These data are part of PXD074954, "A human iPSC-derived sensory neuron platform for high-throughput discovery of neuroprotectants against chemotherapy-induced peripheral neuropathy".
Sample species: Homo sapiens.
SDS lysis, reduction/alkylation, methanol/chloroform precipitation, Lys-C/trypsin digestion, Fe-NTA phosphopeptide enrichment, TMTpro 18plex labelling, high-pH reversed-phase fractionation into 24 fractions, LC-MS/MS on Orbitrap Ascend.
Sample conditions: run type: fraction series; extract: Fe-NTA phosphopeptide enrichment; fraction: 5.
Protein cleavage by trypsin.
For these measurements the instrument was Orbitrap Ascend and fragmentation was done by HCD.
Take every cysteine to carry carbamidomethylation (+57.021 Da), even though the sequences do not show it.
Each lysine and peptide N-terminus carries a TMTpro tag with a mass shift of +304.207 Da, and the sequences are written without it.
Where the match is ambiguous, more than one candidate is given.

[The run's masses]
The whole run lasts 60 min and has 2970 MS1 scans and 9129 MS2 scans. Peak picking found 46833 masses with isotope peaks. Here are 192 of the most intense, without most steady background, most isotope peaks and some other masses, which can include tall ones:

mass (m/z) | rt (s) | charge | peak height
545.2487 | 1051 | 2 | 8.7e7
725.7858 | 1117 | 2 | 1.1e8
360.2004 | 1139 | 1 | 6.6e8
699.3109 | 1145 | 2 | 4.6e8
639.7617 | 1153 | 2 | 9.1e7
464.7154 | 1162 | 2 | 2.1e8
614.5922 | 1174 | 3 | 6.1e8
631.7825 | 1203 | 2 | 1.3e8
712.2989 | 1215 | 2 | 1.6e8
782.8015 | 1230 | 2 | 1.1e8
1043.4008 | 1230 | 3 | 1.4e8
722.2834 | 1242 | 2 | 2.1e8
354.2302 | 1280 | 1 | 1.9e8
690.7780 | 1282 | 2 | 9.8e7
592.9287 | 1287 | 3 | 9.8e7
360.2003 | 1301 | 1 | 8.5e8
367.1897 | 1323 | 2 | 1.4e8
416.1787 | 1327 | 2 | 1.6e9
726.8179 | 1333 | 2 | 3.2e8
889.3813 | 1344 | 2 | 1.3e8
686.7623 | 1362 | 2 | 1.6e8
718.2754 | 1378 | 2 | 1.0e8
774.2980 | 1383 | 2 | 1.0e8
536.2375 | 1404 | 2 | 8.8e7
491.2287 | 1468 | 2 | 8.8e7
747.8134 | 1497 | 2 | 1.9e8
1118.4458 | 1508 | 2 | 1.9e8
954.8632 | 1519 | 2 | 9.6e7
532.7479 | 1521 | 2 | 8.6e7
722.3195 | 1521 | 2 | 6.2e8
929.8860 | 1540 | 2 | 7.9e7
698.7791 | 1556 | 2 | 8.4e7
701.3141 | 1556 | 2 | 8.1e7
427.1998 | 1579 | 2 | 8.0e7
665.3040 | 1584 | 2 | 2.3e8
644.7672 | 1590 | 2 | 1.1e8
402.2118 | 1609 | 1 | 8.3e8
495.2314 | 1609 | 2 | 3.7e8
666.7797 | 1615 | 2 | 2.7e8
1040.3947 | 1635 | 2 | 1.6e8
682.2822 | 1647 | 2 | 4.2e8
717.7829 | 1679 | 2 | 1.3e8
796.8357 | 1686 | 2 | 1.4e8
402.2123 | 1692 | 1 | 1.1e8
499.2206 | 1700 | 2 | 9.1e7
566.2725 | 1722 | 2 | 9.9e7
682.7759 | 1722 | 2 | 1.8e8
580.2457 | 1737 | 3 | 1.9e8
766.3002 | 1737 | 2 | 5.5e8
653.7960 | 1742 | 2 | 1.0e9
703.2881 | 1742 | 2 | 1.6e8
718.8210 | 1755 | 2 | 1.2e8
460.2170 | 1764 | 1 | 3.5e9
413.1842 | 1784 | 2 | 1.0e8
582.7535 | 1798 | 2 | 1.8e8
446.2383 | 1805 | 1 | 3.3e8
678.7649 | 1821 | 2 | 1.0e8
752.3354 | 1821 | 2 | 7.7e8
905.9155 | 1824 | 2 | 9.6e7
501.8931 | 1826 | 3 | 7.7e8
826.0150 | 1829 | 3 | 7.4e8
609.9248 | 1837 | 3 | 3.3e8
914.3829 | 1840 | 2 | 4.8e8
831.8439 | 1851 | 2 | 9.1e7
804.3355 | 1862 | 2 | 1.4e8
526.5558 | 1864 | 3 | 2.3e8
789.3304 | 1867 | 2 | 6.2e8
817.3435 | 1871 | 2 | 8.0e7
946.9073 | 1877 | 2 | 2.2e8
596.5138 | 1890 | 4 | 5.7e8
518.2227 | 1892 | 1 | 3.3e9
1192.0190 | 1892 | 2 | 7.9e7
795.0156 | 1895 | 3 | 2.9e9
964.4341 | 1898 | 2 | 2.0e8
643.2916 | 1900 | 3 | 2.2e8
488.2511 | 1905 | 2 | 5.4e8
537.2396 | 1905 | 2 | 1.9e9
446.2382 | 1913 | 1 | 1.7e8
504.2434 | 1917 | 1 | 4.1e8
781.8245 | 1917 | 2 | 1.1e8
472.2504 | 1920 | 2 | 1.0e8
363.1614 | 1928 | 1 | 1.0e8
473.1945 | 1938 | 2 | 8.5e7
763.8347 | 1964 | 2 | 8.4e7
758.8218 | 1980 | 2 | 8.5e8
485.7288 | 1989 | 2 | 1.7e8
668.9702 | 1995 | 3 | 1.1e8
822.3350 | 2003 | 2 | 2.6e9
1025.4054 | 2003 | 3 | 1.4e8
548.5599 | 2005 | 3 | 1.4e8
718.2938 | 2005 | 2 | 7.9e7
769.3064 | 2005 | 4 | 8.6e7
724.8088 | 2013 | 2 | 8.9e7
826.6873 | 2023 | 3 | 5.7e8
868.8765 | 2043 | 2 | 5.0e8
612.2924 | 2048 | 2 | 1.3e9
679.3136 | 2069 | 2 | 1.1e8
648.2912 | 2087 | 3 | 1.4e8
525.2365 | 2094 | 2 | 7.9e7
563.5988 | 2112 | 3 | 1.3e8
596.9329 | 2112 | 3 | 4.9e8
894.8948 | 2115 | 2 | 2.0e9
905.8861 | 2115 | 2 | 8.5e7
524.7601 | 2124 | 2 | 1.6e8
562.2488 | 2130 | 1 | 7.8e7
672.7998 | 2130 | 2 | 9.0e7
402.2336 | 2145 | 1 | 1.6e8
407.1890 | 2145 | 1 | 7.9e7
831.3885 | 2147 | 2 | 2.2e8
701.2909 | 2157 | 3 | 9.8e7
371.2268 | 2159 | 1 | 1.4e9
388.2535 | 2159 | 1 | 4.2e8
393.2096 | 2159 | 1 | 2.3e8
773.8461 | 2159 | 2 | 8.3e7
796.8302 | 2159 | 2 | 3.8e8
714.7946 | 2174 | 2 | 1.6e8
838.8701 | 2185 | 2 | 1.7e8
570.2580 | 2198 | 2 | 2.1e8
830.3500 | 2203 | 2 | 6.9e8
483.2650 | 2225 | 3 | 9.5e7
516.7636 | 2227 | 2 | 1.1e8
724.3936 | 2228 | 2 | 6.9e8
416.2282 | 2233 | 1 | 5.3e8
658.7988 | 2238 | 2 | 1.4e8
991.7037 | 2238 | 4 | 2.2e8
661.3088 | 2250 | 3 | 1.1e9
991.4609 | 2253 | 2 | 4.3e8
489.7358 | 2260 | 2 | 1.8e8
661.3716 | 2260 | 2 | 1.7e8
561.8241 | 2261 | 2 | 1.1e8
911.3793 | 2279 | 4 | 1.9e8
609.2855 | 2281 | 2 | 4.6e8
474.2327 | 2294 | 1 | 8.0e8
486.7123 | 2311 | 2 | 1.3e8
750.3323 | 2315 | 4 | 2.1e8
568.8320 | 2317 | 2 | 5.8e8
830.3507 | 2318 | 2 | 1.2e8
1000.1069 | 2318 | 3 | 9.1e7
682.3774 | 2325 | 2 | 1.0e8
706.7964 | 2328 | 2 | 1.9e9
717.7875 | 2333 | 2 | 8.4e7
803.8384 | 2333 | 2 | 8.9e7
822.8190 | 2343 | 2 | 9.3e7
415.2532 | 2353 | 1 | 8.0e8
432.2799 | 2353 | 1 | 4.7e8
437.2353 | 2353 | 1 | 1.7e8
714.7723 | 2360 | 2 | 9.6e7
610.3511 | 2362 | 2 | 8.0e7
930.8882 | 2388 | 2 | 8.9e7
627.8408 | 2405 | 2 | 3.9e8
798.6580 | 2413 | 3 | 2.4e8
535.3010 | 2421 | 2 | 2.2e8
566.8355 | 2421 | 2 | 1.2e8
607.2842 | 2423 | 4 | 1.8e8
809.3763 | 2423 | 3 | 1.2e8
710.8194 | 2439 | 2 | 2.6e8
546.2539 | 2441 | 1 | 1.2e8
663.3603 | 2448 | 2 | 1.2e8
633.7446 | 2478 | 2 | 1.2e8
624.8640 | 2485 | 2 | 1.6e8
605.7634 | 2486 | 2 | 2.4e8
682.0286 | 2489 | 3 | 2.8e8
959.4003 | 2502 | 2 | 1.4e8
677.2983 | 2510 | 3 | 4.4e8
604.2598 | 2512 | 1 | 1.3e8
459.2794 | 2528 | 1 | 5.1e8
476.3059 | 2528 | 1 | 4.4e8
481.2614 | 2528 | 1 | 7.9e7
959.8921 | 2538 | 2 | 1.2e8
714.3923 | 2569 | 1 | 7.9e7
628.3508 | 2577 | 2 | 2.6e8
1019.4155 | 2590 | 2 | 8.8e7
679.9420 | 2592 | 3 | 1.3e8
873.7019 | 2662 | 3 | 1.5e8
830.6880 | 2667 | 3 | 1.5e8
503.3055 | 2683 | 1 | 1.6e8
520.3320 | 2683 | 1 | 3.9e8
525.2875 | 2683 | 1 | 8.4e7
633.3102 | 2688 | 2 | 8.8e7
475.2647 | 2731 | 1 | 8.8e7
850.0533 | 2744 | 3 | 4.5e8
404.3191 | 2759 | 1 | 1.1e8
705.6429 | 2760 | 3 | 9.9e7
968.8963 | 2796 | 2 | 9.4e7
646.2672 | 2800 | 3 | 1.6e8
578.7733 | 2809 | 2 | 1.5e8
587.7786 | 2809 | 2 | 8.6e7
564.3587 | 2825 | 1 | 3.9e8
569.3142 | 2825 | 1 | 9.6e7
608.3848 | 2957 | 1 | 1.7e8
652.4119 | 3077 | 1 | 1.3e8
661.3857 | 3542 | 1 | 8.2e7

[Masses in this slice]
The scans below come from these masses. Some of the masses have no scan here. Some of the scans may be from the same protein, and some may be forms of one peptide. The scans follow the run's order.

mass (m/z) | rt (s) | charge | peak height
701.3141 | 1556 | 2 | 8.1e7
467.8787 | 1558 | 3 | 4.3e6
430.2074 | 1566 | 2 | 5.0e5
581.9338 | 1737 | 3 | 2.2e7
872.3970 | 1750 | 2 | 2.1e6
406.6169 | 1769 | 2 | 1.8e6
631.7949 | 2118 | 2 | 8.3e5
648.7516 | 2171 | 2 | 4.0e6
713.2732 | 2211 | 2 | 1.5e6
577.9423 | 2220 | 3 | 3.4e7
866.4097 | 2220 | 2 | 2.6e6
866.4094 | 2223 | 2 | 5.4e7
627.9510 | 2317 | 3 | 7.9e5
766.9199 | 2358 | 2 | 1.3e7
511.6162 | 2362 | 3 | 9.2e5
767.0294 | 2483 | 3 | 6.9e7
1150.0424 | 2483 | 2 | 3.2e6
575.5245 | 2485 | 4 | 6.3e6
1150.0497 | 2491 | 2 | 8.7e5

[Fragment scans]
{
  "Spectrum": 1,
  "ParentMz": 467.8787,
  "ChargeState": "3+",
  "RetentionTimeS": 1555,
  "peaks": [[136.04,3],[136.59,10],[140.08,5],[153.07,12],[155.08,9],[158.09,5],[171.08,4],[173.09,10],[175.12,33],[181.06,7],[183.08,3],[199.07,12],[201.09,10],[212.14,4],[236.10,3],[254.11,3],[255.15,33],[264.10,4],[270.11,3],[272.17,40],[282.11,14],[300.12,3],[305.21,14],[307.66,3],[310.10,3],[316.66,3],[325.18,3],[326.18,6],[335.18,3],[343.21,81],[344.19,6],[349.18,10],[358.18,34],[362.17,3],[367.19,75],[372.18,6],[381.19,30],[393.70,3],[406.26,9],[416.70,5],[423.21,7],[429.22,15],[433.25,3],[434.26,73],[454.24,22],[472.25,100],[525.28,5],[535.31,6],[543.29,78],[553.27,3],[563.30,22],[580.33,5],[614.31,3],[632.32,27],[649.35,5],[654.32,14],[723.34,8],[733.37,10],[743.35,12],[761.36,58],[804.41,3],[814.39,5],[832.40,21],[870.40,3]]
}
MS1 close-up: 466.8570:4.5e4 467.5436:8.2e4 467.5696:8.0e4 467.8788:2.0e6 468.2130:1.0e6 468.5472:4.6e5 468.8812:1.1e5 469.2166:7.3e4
Best candidate: EES[Phospho]EAEAPR (0.99)
Protein: Nestin (NES, P48681)
Assignments:
472.25 → y4
343.21 → y3
543.29 → y5
434.26 → b1
761.36 → b4-98
272.17 → y2
255.15 → y2-17
175.12 → y1
632.32 → b3-98
563.30 → b2
454.24 → y4-18
832.40 → b5-98
654.32 → y6-18
305.21 → tag ion
201.09 → internal-EA
173.09 → internal-EA-28
136.59 → y2^2
406.26 → a1
326.18 → y3-17
535.31 → a2
525.28 → y5-18
158.09 → y1-17
183.08 → internal-EA-18
870.40 → y8-98

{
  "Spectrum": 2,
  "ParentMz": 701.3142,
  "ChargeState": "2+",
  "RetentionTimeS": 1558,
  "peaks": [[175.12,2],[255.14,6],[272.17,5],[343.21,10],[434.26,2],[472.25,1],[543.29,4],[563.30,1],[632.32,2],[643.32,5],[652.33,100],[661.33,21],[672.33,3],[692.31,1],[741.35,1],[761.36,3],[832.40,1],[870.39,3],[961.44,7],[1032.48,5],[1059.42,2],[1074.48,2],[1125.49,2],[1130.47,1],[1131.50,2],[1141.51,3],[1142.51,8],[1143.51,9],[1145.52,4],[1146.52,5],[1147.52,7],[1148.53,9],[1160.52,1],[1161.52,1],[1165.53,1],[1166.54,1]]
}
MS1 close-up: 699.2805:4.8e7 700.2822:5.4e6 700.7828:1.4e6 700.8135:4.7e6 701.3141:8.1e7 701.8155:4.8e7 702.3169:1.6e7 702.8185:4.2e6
Same neutral mass as scan 1, in a different charge state and at about the same time. Shared peaks include that scan's b1, b2, y1, y2, y3, y4 and y5.
Best candidate: EES[Phospho]EAEAPR (0.99)
Protein: Nestin (NES, P48681)
Assignments:
652.33 → precursor-98^2
343.21 → y3
961.44 → b6-98
255.14 → y2-17
272.17 → y2
1032.48 → b7-98
543.29 → y5
761.36 → b4-98
870.39 → y8-98
672.33 → y6
434.26 → b1
175.12 → y1
632.32 → b3-98
1059.42 → b6
741.35 → y7-98
563.30 → b2
692.31 → precursor-18^2
472.25 → y4
1130.47 → b7
832.40 → b5-98

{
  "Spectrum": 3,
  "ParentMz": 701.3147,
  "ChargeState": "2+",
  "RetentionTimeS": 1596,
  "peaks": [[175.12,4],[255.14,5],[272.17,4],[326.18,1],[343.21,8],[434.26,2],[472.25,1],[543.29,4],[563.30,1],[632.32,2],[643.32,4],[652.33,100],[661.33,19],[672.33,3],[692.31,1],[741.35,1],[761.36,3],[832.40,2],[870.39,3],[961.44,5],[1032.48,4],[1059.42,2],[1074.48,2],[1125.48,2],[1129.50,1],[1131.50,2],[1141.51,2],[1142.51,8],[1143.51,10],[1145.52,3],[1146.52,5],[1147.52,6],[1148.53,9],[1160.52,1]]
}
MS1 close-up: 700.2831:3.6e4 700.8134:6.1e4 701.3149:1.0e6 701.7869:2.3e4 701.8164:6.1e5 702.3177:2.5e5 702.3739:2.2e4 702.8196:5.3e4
Same neutral mass as scan 1, at another charge. Recurring here: scan 1's b1, b2, y1, y2, y3, y4 and y5.
Best candidate: EES[Phospho]EAEAPR (0.99)
Protein: Nestin (NES, P48681)
Assignments:
652.33 → precursor-98^2
343.21 → y3
961.44 → b6-98
255.14 → y2-17
1032.48 → b7-98
272.17 → y2
543.29 → y5
175.12 → y1
761.36 → b4-98
870.39 → y8-98
672.33 → y6
434.26 → b1
632.32 → b3-98
1059.42 → b6
832.40 → b5-98
741.35 → y7-98
472.25 → y4
692.31 → precursor-18^2
563.30 → b2
326.18 → y3-17

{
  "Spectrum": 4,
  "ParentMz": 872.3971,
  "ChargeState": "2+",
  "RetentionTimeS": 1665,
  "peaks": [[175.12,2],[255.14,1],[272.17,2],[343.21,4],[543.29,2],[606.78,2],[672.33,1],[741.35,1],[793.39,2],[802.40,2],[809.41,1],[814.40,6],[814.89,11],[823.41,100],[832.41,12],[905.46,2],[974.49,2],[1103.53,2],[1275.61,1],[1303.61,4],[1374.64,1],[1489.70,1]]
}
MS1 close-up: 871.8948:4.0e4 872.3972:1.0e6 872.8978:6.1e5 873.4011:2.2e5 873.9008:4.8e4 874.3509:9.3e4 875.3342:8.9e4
Compared with scan 3, the neutral mass is about 342.16 Da heavier. Shared peaks include that scan's y1, y2, y3, y5 and y6. Moved by the same mass: scan 3's b2 to 905.46 (b5 here).
Best candidate: EGREES[Phospho]EAEAPR (0.99)
Protein: Nestin (NES, P48681)
Assignments:
823.41 → precursor-98^2
343.21 → y3
1303.61 → b9-98
272.17 → y2
543.29 → y5
606.78 → y11-98^2
175.12 → y1
974.49 → b6-98
905.46 → b5
1103.53 → b7-98
1374.64 → b10-98
672.33 → y6
255.14 → y2-17
741.35 → y7-98

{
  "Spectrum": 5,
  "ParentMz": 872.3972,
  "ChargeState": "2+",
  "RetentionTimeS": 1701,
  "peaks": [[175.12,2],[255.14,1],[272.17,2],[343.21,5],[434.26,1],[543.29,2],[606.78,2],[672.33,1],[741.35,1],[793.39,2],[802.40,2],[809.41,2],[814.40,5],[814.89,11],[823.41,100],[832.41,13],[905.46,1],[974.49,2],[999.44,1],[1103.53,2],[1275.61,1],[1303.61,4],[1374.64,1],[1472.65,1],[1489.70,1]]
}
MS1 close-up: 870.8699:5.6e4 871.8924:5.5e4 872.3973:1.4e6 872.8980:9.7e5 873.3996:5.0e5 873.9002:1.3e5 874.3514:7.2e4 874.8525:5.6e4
The same precursor as scan 4. Shared peaks include that scan's b5, y1, y2, y3, y5 and y6.
Best candidate: EGREES[Phospho]EAEAPR (0.99)
Protein: Nestin (NES, P48681)
Assignments:
823.41 → precursor-98^2
343.21 → y3
1303.61 → b9-98
272.17 → y2
543.29 → y5
175.12 → y1
1103.53 → b7-98
606.78 → y11-98^2
974.49 → b6-98
741.35 → y7-98
905.46 → b5
1374.64 → b10-98
255.14 → y2-17
672.33 → y6
999.44 → y9-98
434.26 → b1

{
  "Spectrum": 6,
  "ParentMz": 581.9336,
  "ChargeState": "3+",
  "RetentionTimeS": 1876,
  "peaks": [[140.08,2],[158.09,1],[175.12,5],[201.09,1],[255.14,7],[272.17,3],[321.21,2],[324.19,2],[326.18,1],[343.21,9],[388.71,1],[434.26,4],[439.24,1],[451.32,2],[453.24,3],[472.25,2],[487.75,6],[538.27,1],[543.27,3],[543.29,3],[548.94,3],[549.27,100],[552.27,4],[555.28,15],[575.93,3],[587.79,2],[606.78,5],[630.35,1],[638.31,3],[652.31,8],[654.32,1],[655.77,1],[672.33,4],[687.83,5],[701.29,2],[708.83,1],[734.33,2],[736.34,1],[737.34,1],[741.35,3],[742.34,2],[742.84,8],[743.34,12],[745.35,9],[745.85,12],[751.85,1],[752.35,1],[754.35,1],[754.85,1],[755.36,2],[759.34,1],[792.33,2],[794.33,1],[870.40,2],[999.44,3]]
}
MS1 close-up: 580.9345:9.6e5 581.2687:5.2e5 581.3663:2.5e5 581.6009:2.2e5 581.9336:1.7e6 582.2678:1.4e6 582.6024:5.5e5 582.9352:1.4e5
Same neutral mass as scan 4, at another charge, but 4 min later. The peaks in common include scan 4's y1, y2, y3, y5 and y6.
Best candidate: EGREES[Phospho]EAEAPR (0.99)
Protein: Nestin (NES, P48681)
Assignments:
549.27 → precursor-98^3
343.21 → y3
652.31 → b9-98^2
255.14 → y2-17
487.75 → b6-98^2
687.83 → b10-98^2
606.78 → y11-98^2
175.12 → y1
552.27 → b7-98^2
434.26 → b1
672.33 → y6
453.24 → b5^2
272.17 → y2
543.29 → y5
741.35 → y7-98
575.93 → precursor-18^3
999.44 → y9-98
701.29 → b9^2
472.25 → y4
587.79 → b8-98^2
324.19 → b3^2
870.40 → y8-98
655.77 → y11^2
158.09 → y1-17
326.18 → y3-17
630.35 → b3-17
654.32 → y6-18
388.71 → b4^2
201.09 → internal-EA

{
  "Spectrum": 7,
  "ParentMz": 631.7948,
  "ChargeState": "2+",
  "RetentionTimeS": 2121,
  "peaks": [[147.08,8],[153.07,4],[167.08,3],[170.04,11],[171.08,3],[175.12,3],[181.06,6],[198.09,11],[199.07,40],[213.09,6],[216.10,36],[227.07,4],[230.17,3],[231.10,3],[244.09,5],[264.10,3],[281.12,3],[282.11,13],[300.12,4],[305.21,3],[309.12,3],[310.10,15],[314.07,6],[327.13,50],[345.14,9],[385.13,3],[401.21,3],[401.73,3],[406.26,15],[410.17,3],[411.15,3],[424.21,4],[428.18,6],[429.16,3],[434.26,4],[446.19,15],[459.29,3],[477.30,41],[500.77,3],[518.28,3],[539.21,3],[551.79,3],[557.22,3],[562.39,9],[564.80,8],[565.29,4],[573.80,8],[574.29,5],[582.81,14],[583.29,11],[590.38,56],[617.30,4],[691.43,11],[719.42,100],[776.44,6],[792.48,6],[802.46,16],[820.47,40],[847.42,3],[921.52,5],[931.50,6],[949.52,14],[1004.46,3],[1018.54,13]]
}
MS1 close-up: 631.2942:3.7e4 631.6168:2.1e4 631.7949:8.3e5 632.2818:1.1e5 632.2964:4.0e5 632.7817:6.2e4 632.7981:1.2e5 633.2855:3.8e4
Best candidate: TALETES[Phospho]Q (0.99)
Protein: Nestin (NES, P48681)
Assignments:
719.42 → b4
590.38 → b3
477.30 → b2
820.47 → b5
216.10 → y2-98
802.46 → b5-18
406.26 → b1
446.19 → y4-98
582.81 → precursor-98^2
949.52 → b6
1018.54 → b7-98
691.43 → a4
562.39 → a3
345.14 → y3-98
147.08 → y1
931.50 → b6-18
792.48 → a5
314.07 → y2
213.09 → internal-ET-18
921.52 → a6
459.29 → b2-18
231.10 → internal-ET
305.21 → tag ion

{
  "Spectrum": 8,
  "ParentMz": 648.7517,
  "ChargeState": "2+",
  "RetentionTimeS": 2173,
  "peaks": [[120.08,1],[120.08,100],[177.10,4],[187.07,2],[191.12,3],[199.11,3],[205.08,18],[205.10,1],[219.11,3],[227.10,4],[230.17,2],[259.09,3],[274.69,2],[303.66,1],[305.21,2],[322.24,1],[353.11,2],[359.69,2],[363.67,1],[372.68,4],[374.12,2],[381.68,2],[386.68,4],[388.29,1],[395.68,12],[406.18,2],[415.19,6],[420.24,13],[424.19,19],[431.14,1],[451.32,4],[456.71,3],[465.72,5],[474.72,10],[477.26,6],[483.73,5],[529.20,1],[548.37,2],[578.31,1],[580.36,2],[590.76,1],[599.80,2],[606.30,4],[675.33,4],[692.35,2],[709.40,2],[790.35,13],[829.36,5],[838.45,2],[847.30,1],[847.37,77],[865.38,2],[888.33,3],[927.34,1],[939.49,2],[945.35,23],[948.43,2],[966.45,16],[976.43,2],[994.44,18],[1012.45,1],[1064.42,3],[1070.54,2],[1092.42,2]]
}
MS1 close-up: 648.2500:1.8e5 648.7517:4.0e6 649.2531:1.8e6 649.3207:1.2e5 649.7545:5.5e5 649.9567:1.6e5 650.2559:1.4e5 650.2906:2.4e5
Best candidate: DGES[Phospho]DGFAD (0.99)
Protein: Nestin (NES, P48681)
Assignments:
120.08 → Imm-F
847.37 → b6-98
945.35 → b6
205.08 → y2
994.44 → b7-98
790.35 → b5-98
420.24 → b1
477.26 → b2
606.30 → b3
177.10 → internal-GF-28
675.33 → b4-98
888.33 → b5
219.11 → internal-FA
1064.42 → a7
191.12 → internal-FA-28
305.21 → tag ion
1092.42 → b7
187.07 → y2-18
927.34 → b6-18
205.10 → internal-GF
578.31 → a3

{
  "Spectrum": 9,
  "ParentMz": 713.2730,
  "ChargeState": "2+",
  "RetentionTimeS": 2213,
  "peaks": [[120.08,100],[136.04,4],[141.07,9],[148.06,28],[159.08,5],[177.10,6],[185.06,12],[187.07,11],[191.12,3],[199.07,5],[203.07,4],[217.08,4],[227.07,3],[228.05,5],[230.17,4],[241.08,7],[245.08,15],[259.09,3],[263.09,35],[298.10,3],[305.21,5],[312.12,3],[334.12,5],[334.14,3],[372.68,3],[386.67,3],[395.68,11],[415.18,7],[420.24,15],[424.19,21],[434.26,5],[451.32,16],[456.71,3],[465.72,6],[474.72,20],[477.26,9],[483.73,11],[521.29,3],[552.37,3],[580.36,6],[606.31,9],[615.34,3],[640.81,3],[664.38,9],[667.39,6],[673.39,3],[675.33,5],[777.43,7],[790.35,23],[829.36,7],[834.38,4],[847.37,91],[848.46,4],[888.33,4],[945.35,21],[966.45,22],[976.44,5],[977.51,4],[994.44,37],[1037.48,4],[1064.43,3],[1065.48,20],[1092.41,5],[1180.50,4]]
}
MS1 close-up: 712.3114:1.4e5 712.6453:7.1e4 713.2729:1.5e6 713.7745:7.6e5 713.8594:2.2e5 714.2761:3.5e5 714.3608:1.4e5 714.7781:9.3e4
Compared with scan 8, this peptide measures about 129.04 Da heavier. Shared peaks include that scan's b1, b2, b3, b5, b6 and b7. Shifted by that mass: that scan's y2 to 334.12 (y3 here).
Best candidate: DGES[Phospho]DGFADE (0.99)
Protein: Nestin (NES, P48681)
Assignments:
120.08 → Imm-F
847.37 → b6-98
994.44 → b7-98
263.09 → y2
148.06 → y1
790.35 → b5-98
945.35 → b6
1065.48 → b8-98
420.24 → b1
245.08 → y2-18
187.07 → internal-GE
606.31 → b3
477.26 → b2
675.33 → b4-98
159.08 → internal-GE-28
305.21 → tag ion
1092.41 → b7
334.12 → y3
1180.50 → b9-98
888.33 → b5
334.14 → internal-FAD
1064.43 → a7

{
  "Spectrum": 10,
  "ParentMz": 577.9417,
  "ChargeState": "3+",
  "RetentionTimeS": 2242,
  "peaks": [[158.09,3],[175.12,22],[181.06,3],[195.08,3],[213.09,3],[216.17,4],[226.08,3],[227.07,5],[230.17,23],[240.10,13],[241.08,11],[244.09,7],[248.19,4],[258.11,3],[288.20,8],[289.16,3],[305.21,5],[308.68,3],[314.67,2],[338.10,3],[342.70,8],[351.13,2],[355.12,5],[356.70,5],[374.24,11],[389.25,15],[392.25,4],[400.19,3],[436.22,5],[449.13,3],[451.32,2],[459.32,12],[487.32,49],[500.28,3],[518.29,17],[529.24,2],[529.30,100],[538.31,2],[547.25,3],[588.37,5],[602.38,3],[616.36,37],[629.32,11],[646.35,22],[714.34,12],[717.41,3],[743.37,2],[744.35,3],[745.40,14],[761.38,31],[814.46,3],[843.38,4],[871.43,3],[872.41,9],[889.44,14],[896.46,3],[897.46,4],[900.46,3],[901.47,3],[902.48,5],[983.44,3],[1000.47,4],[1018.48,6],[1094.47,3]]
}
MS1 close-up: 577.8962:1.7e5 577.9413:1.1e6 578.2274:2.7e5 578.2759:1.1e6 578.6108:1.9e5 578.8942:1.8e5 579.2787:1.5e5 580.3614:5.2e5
Best candidate: S[Phospho]LEEQDQETLR (0.99)
Protein: Nestin (NES, P48681)
Assignments:
487.32 → b2-98
616.36 → b3-98
761.38 → y6
646.35 → y5
175.12 → y1
518.29 → y4
389.25 → y3
889.44 → y7
745.40 → b4-98
240.10 → internal-EQ-18
714.34 → b3
629.32 → y5-17
872.41 → y7-17
288.20 → y2
244.09 → internal-QD
1018.48 → y8
436.22 → y7-18^2
305.21 → tag ion
843.38 → b4
1000.47 → y8-18
871.43 → y7-18
744.35 → y6-17
500.28 → y4-18
258.11 → internal-EQ
158.09 → y1-17
743.37 → y6-18
314.67 → y5-18^2

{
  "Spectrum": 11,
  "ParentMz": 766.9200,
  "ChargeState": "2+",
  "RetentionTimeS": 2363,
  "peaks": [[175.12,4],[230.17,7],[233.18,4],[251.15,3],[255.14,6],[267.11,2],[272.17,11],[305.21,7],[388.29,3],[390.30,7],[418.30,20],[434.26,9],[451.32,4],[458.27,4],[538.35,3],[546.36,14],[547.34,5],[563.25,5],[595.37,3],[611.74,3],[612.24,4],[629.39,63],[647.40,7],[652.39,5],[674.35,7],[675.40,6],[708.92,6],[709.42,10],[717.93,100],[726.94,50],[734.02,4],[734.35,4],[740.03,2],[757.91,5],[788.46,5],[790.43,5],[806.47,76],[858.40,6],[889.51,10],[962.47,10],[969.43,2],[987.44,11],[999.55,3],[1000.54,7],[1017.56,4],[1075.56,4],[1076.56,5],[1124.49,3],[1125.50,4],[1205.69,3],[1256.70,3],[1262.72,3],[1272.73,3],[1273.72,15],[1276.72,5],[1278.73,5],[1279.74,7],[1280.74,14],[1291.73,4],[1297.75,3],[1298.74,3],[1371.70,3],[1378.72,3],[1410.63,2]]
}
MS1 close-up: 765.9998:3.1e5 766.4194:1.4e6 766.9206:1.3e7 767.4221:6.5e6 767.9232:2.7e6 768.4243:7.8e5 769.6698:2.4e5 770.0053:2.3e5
Best candidate: LQT[Phospho]PGGGSK (0.99)
Protein: Nestin (NES, P48681)
Assignments:
717.93 → precursor-98^2
806.47 → y6
629.39 → b3-98
418.30 → b1
546.36 → b2
889.51 → y7-98
709.42 → y5
390.30 → a1
305.21 → tag ion
652.39 → y4
788.46 → y6-18
757.91 → precursor-18^2
451.32 → y1
1017.56 → y8-98
595.37 → y3
538.35 → y2

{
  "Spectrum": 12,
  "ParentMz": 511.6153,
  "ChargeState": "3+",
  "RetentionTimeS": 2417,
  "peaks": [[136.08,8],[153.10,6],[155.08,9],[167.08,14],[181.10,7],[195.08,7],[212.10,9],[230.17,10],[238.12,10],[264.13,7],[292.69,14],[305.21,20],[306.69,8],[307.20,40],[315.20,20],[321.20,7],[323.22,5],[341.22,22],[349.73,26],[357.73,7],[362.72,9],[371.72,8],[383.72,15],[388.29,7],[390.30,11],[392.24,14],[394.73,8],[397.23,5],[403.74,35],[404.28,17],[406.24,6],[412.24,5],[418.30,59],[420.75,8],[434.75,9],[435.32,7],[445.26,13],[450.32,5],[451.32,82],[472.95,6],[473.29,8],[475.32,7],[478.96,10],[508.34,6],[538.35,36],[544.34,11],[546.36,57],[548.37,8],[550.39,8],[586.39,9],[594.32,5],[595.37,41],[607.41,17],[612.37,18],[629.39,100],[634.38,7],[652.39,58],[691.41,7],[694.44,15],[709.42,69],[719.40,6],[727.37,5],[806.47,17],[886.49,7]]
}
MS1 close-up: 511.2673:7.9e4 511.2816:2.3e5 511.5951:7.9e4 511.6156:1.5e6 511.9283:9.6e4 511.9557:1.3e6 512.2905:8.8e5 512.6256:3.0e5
The same neutral mass as scan 11, in a different charge state. Recurring here: that scan's b1, b2, y1, y2, y3, y4, y5 and y6.
Best candidate: LQT[Phospho]PGGGSK (0.99)
Protein: Nestin (NES, P48681)
Assignments:
629.39 → b3-98
451.32 → y1
709.42 → y5
418.30 → b1
652.39 → y4
546.36 → b2
595.37 → y3
538.35 → y2
403.74 → y6^2
305.21 → tag ion
806.47 → y6
445.26 → y7-98^2
390.30 → a1
478.96 → precursor-98^3
155.08 → internal-PG
212.10 → internal-PGG
394.73 → y6-18^2
691.41 → y5-18
634.38 → y4-18
727.37 → b3

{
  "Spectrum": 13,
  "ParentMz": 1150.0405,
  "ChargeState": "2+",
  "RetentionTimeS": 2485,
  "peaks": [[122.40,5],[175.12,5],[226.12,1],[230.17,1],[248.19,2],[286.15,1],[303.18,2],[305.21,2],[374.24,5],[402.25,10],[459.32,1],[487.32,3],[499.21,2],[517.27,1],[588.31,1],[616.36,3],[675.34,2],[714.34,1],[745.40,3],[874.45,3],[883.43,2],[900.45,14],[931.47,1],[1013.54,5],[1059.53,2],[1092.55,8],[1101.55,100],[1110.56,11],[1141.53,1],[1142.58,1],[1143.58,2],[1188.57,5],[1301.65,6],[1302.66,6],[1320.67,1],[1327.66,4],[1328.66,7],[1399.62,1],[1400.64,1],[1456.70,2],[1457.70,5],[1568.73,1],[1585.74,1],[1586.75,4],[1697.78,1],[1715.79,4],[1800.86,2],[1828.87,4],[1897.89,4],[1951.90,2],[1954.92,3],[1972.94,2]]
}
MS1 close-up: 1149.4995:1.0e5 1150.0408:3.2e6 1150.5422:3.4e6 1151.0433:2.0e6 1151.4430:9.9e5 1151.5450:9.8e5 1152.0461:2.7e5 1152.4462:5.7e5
Best candidate: S[Phospho]LEEEGQELPQSADVQR (0.99)
Protein: Nestin (NES, P48681)
Assignments:
900.45 → y8
402.25 → y3
1302.66 → b9-98 M+1
1301.65 → b9-98
175.12 → y1
1188.57 → b8-98
1013.54 → y9
1327.66 → y12
874.45 → b5-98
745.40 → b4-98
487.32 → b2-98
616.36 → b3-98
305.21 → tag ion
1143.58 → y10 M+1
1059.53 → b7-98
1456.70 → y13
675.34 → y6
499.21 → internal-PQSAD
303.18 → y2
883.43 → y8-17
588.31 → y5
1585.74 → y14
1142.58 → y10
517.27 → y4
714.34 → b3
1141.53 → precursor-17^2
1399.62 → b9
931.47 → b6-98
286.15 → y2-17

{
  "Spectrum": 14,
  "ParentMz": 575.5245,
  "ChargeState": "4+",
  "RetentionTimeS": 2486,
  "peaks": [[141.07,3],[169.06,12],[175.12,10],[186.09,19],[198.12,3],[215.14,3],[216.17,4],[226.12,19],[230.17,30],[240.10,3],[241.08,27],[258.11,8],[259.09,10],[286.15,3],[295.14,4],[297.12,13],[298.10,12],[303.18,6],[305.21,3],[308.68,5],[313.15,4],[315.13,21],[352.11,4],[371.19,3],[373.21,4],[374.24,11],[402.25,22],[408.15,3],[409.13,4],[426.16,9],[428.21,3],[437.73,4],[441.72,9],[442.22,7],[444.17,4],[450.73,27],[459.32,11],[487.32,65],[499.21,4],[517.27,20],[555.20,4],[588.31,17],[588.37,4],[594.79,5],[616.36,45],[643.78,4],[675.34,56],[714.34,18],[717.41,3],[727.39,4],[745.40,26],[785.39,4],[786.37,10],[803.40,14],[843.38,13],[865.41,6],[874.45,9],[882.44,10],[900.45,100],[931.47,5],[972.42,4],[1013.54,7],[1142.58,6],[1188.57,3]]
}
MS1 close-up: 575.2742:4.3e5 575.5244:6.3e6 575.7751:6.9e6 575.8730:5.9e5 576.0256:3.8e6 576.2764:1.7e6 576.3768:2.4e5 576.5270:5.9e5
Same neutral mass as scan 13, at another charge and at about the same time. Shared peaks include scan 13's y2, y3, y4, y5, y6, y8, y9 and y10.
Best candidate: S[Phospho]LEEEGQELPQSADVQR (0.99)
Protein: Nestin (NES, P48681)
Assignments:
900.45 → y8
487.32 → b2-98
675.34 → y6
616.36 → b3-98
450.73 → y8^2
241.08 → internal-EE-18
745.40 → b4-98
402.25 → y3
315.13 → internal-EGQ
517.27 → y4
186.09 → internal-GQ
226.12 → internal-PQ
714.34 → b3
588.31 → y5
803.40 → y7
297.12 → internal-EGQ-18
843.38 → b4
786.37 → y7-17
175.12 → y1
259.09 → internal-EE
882.44 → y8-18
441.72 → y8-18^2
874.45 → b5-98
258.11 → internal-QE
1013.54 → y9
442.22 → y8-17^2
303.18 → y2
1142.58 → y10
931.47 → b6-98
972.42 → b5
313.15 → internal-PQS
444.17 → internal-EEGQ
499.21 → internal-PQSAD
785.39 → y7-18
295.14 → internal-PQS-18
198.12 → internal-PQ-28
428.21 → internal-GQEL
1188.57 → b8-98
305.21 → tag ion
286.15 → y2-17
240.10 → internal-QE-18
371.19 → internal-QEL

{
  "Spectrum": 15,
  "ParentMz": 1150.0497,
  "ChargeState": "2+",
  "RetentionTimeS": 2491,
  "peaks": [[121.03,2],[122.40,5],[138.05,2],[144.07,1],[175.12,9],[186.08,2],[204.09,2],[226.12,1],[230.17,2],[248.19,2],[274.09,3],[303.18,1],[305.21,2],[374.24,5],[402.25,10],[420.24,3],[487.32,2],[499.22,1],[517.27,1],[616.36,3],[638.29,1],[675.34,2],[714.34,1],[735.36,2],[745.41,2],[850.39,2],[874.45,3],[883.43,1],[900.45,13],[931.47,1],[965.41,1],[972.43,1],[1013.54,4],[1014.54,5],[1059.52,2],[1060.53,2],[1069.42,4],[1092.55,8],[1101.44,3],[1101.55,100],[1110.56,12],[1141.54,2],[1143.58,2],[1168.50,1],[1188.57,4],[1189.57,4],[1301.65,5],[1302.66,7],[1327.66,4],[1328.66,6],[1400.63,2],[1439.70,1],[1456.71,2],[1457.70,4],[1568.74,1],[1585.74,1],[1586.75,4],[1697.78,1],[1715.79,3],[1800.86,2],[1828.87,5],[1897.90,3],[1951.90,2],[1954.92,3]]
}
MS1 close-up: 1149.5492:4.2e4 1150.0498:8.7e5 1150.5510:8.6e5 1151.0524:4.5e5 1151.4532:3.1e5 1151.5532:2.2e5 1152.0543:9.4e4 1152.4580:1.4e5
The same neutral mass as scan 14, in a different charge state and at about the same time. The peaks in common include that scan's b5, y1, y2, y3, y4, y6, y8 and y9.
Best candidate: S[Phospho]LEEEGQELPQSADVQR (0.90)
Protein: Nestin (NES, P48681)
Assignments:
900.45 → y8
402.25 → y3
175.12 → y1
1302.66 → b9-98 M+1
1328.66 → y12 M+1
1301.65 → b9-98
1014.54 → y9 M+1
1189.57 → b8-98 M+1
1013.54 → y9
1188.57 → b8-98
1327.66 → y12
874.45 → b5-98
616.36 → b3-98
487.32 → b2-98
745.41 → b4-98
675.34 → y6
305.21 → tag ion
1060.53 → b7-98 M+1
1456.71 → y13
1059.52 → b7-98
1141.54 → precursor-17^2
1585.74 → y14
517.27 → y4
972.43 → b5
883.43 → y8-17
303.18 → y2
931.47 → b6-98
499.22 → internal-PQSAD
714.34 → b3

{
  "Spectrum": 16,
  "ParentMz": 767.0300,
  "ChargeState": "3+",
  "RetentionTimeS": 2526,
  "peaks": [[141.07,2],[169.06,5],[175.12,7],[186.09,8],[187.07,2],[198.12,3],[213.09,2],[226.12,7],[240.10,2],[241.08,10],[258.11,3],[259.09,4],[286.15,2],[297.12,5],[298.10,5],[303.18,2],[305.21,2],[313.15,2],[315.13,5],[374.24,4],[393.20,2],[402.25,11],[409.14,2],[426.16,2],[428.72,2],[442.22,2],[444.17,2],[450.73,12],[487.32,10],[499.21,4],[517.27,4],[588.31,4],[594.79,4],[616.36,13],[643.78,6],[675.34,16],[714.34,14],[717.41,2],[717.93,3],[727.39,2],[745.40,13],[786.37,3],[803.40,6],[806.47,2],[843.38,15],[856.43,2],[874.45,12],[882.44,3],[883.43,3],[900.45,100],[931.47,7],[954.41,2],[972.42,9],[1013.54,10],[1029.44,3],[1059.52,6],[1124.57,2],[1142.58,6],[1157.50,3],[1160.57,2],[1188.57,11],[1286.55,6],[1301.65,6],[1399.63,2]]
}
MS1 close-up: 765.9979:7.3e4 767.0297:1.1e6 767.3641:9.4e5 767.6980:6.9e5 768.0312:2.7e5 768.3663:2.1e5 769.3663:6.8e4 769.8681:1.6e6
Same neutral mass as scan 14, at another charge. Shared peaks include scan 14's y4, y5, y6, y7, y8, y8^2, y9 and y10.
Best candidate: S[Phospho]LEEEGQELPQSADVQR (0.99)
Protein: Nestin (NES, P48681)
Assignments:
900.45 → y8
675.34 → y6
843.38 → b4
714.34 → b3
616.36 → b3-98
745.40 → b4-98
874.45 → b5-98
450.73 → y8^2
402.25 → y3
1188.57 → b8-98
1013.54 → y9
487.32 → b2-98
241.08 → internal-EE-18
972.42 → b5
186.09 → internal-GQ
931.47 → b6-98
175.12 → y1
226.12 → internal-PQ
1142.58 → y10
1286.55 → b8
1059.52 → b7-98
1301.65 → b9-98
803.40 → y7
169.06 → internal-EG-18
315.13 → internal-EGQ
297.12 → internal-EGQ-18
259.09 → internal-EE
517.27 → y4
588.31 → y5
499.21 → internal-PQSAD
1029.44 → b6
786.37 → y7-17
1157.50 → b7
883.43 → y8-17
258.11 → internal-QE
882.44 → y8-18
198.12 → internal-PQ-28
1399.63 → b9
444.17 → internal-EEGQ
313.15 → internal-PQS
303.18 → y2
240.10 → internal-QE-18
442.22 → y8-17^2
1124.57 → y10-18
187.07 → internal-EG
305.21 → tag ion
286.15 → y2-17
954.41 → b5-18
393.20 → y7-18^2

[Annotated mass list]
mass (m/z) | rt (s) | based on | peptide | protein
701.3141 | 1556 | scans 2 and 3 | EES[Phospho]EAEAPR | NES
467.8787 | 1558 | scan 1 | EES[Phospho]EAEAPR | NES
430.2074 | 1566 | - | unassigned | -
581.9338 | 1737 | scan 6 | EGREES[Phospho]EAEAPR | NES
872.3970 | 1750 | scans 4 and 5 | EGREES[Phospho]EAEAPR | NES
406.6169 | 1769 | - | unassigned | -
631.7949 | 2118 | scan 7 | TALETES[Phospho]Q | NES
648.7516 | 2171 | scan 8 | DGES[Phospho]DGFAD | NES
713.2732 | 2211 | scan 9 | DGES[Phospho]DGFADE | NES
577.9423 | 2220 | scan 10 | S[Phospho]LEEQDQETLR | NES
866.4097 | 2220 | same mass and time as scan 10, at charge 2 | S[Phospho]LEEQDQETLR | NES
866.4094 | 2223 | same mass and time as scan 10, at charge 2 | S[Phospho]LEEQDQETLR | NES
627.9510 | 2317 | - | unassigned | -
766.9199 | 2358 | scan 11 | LQT[Phospho]PGGGSK | NES
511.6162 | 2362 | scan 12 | LQT[Phospho]PGGGSK | NES
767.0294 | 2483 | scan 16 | S[Phospho]LEEEGQELPQSADVQR | NES
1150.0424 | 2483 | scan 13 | S[Phospho]LEEEGQELPQSADVQR | NES
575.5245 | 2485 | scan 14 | S[Phospho]LEEEGQELPQSADVQR | NES
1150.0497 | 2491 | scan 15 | S[Phospho]LEEEGQELPQSADVQR | NES

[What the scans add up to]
- Scans 1, 2, 3, 4, 5, 6, 7, 8, 9, 10, 11, 12, 13, 14, 15 and 16: 8 peptides of Nestin (NES, P48681). These scans cover residues 313-321, 746-756, 934-950, 1170-1181, 1406-1415 and 1483-1490 of its 1621 residues.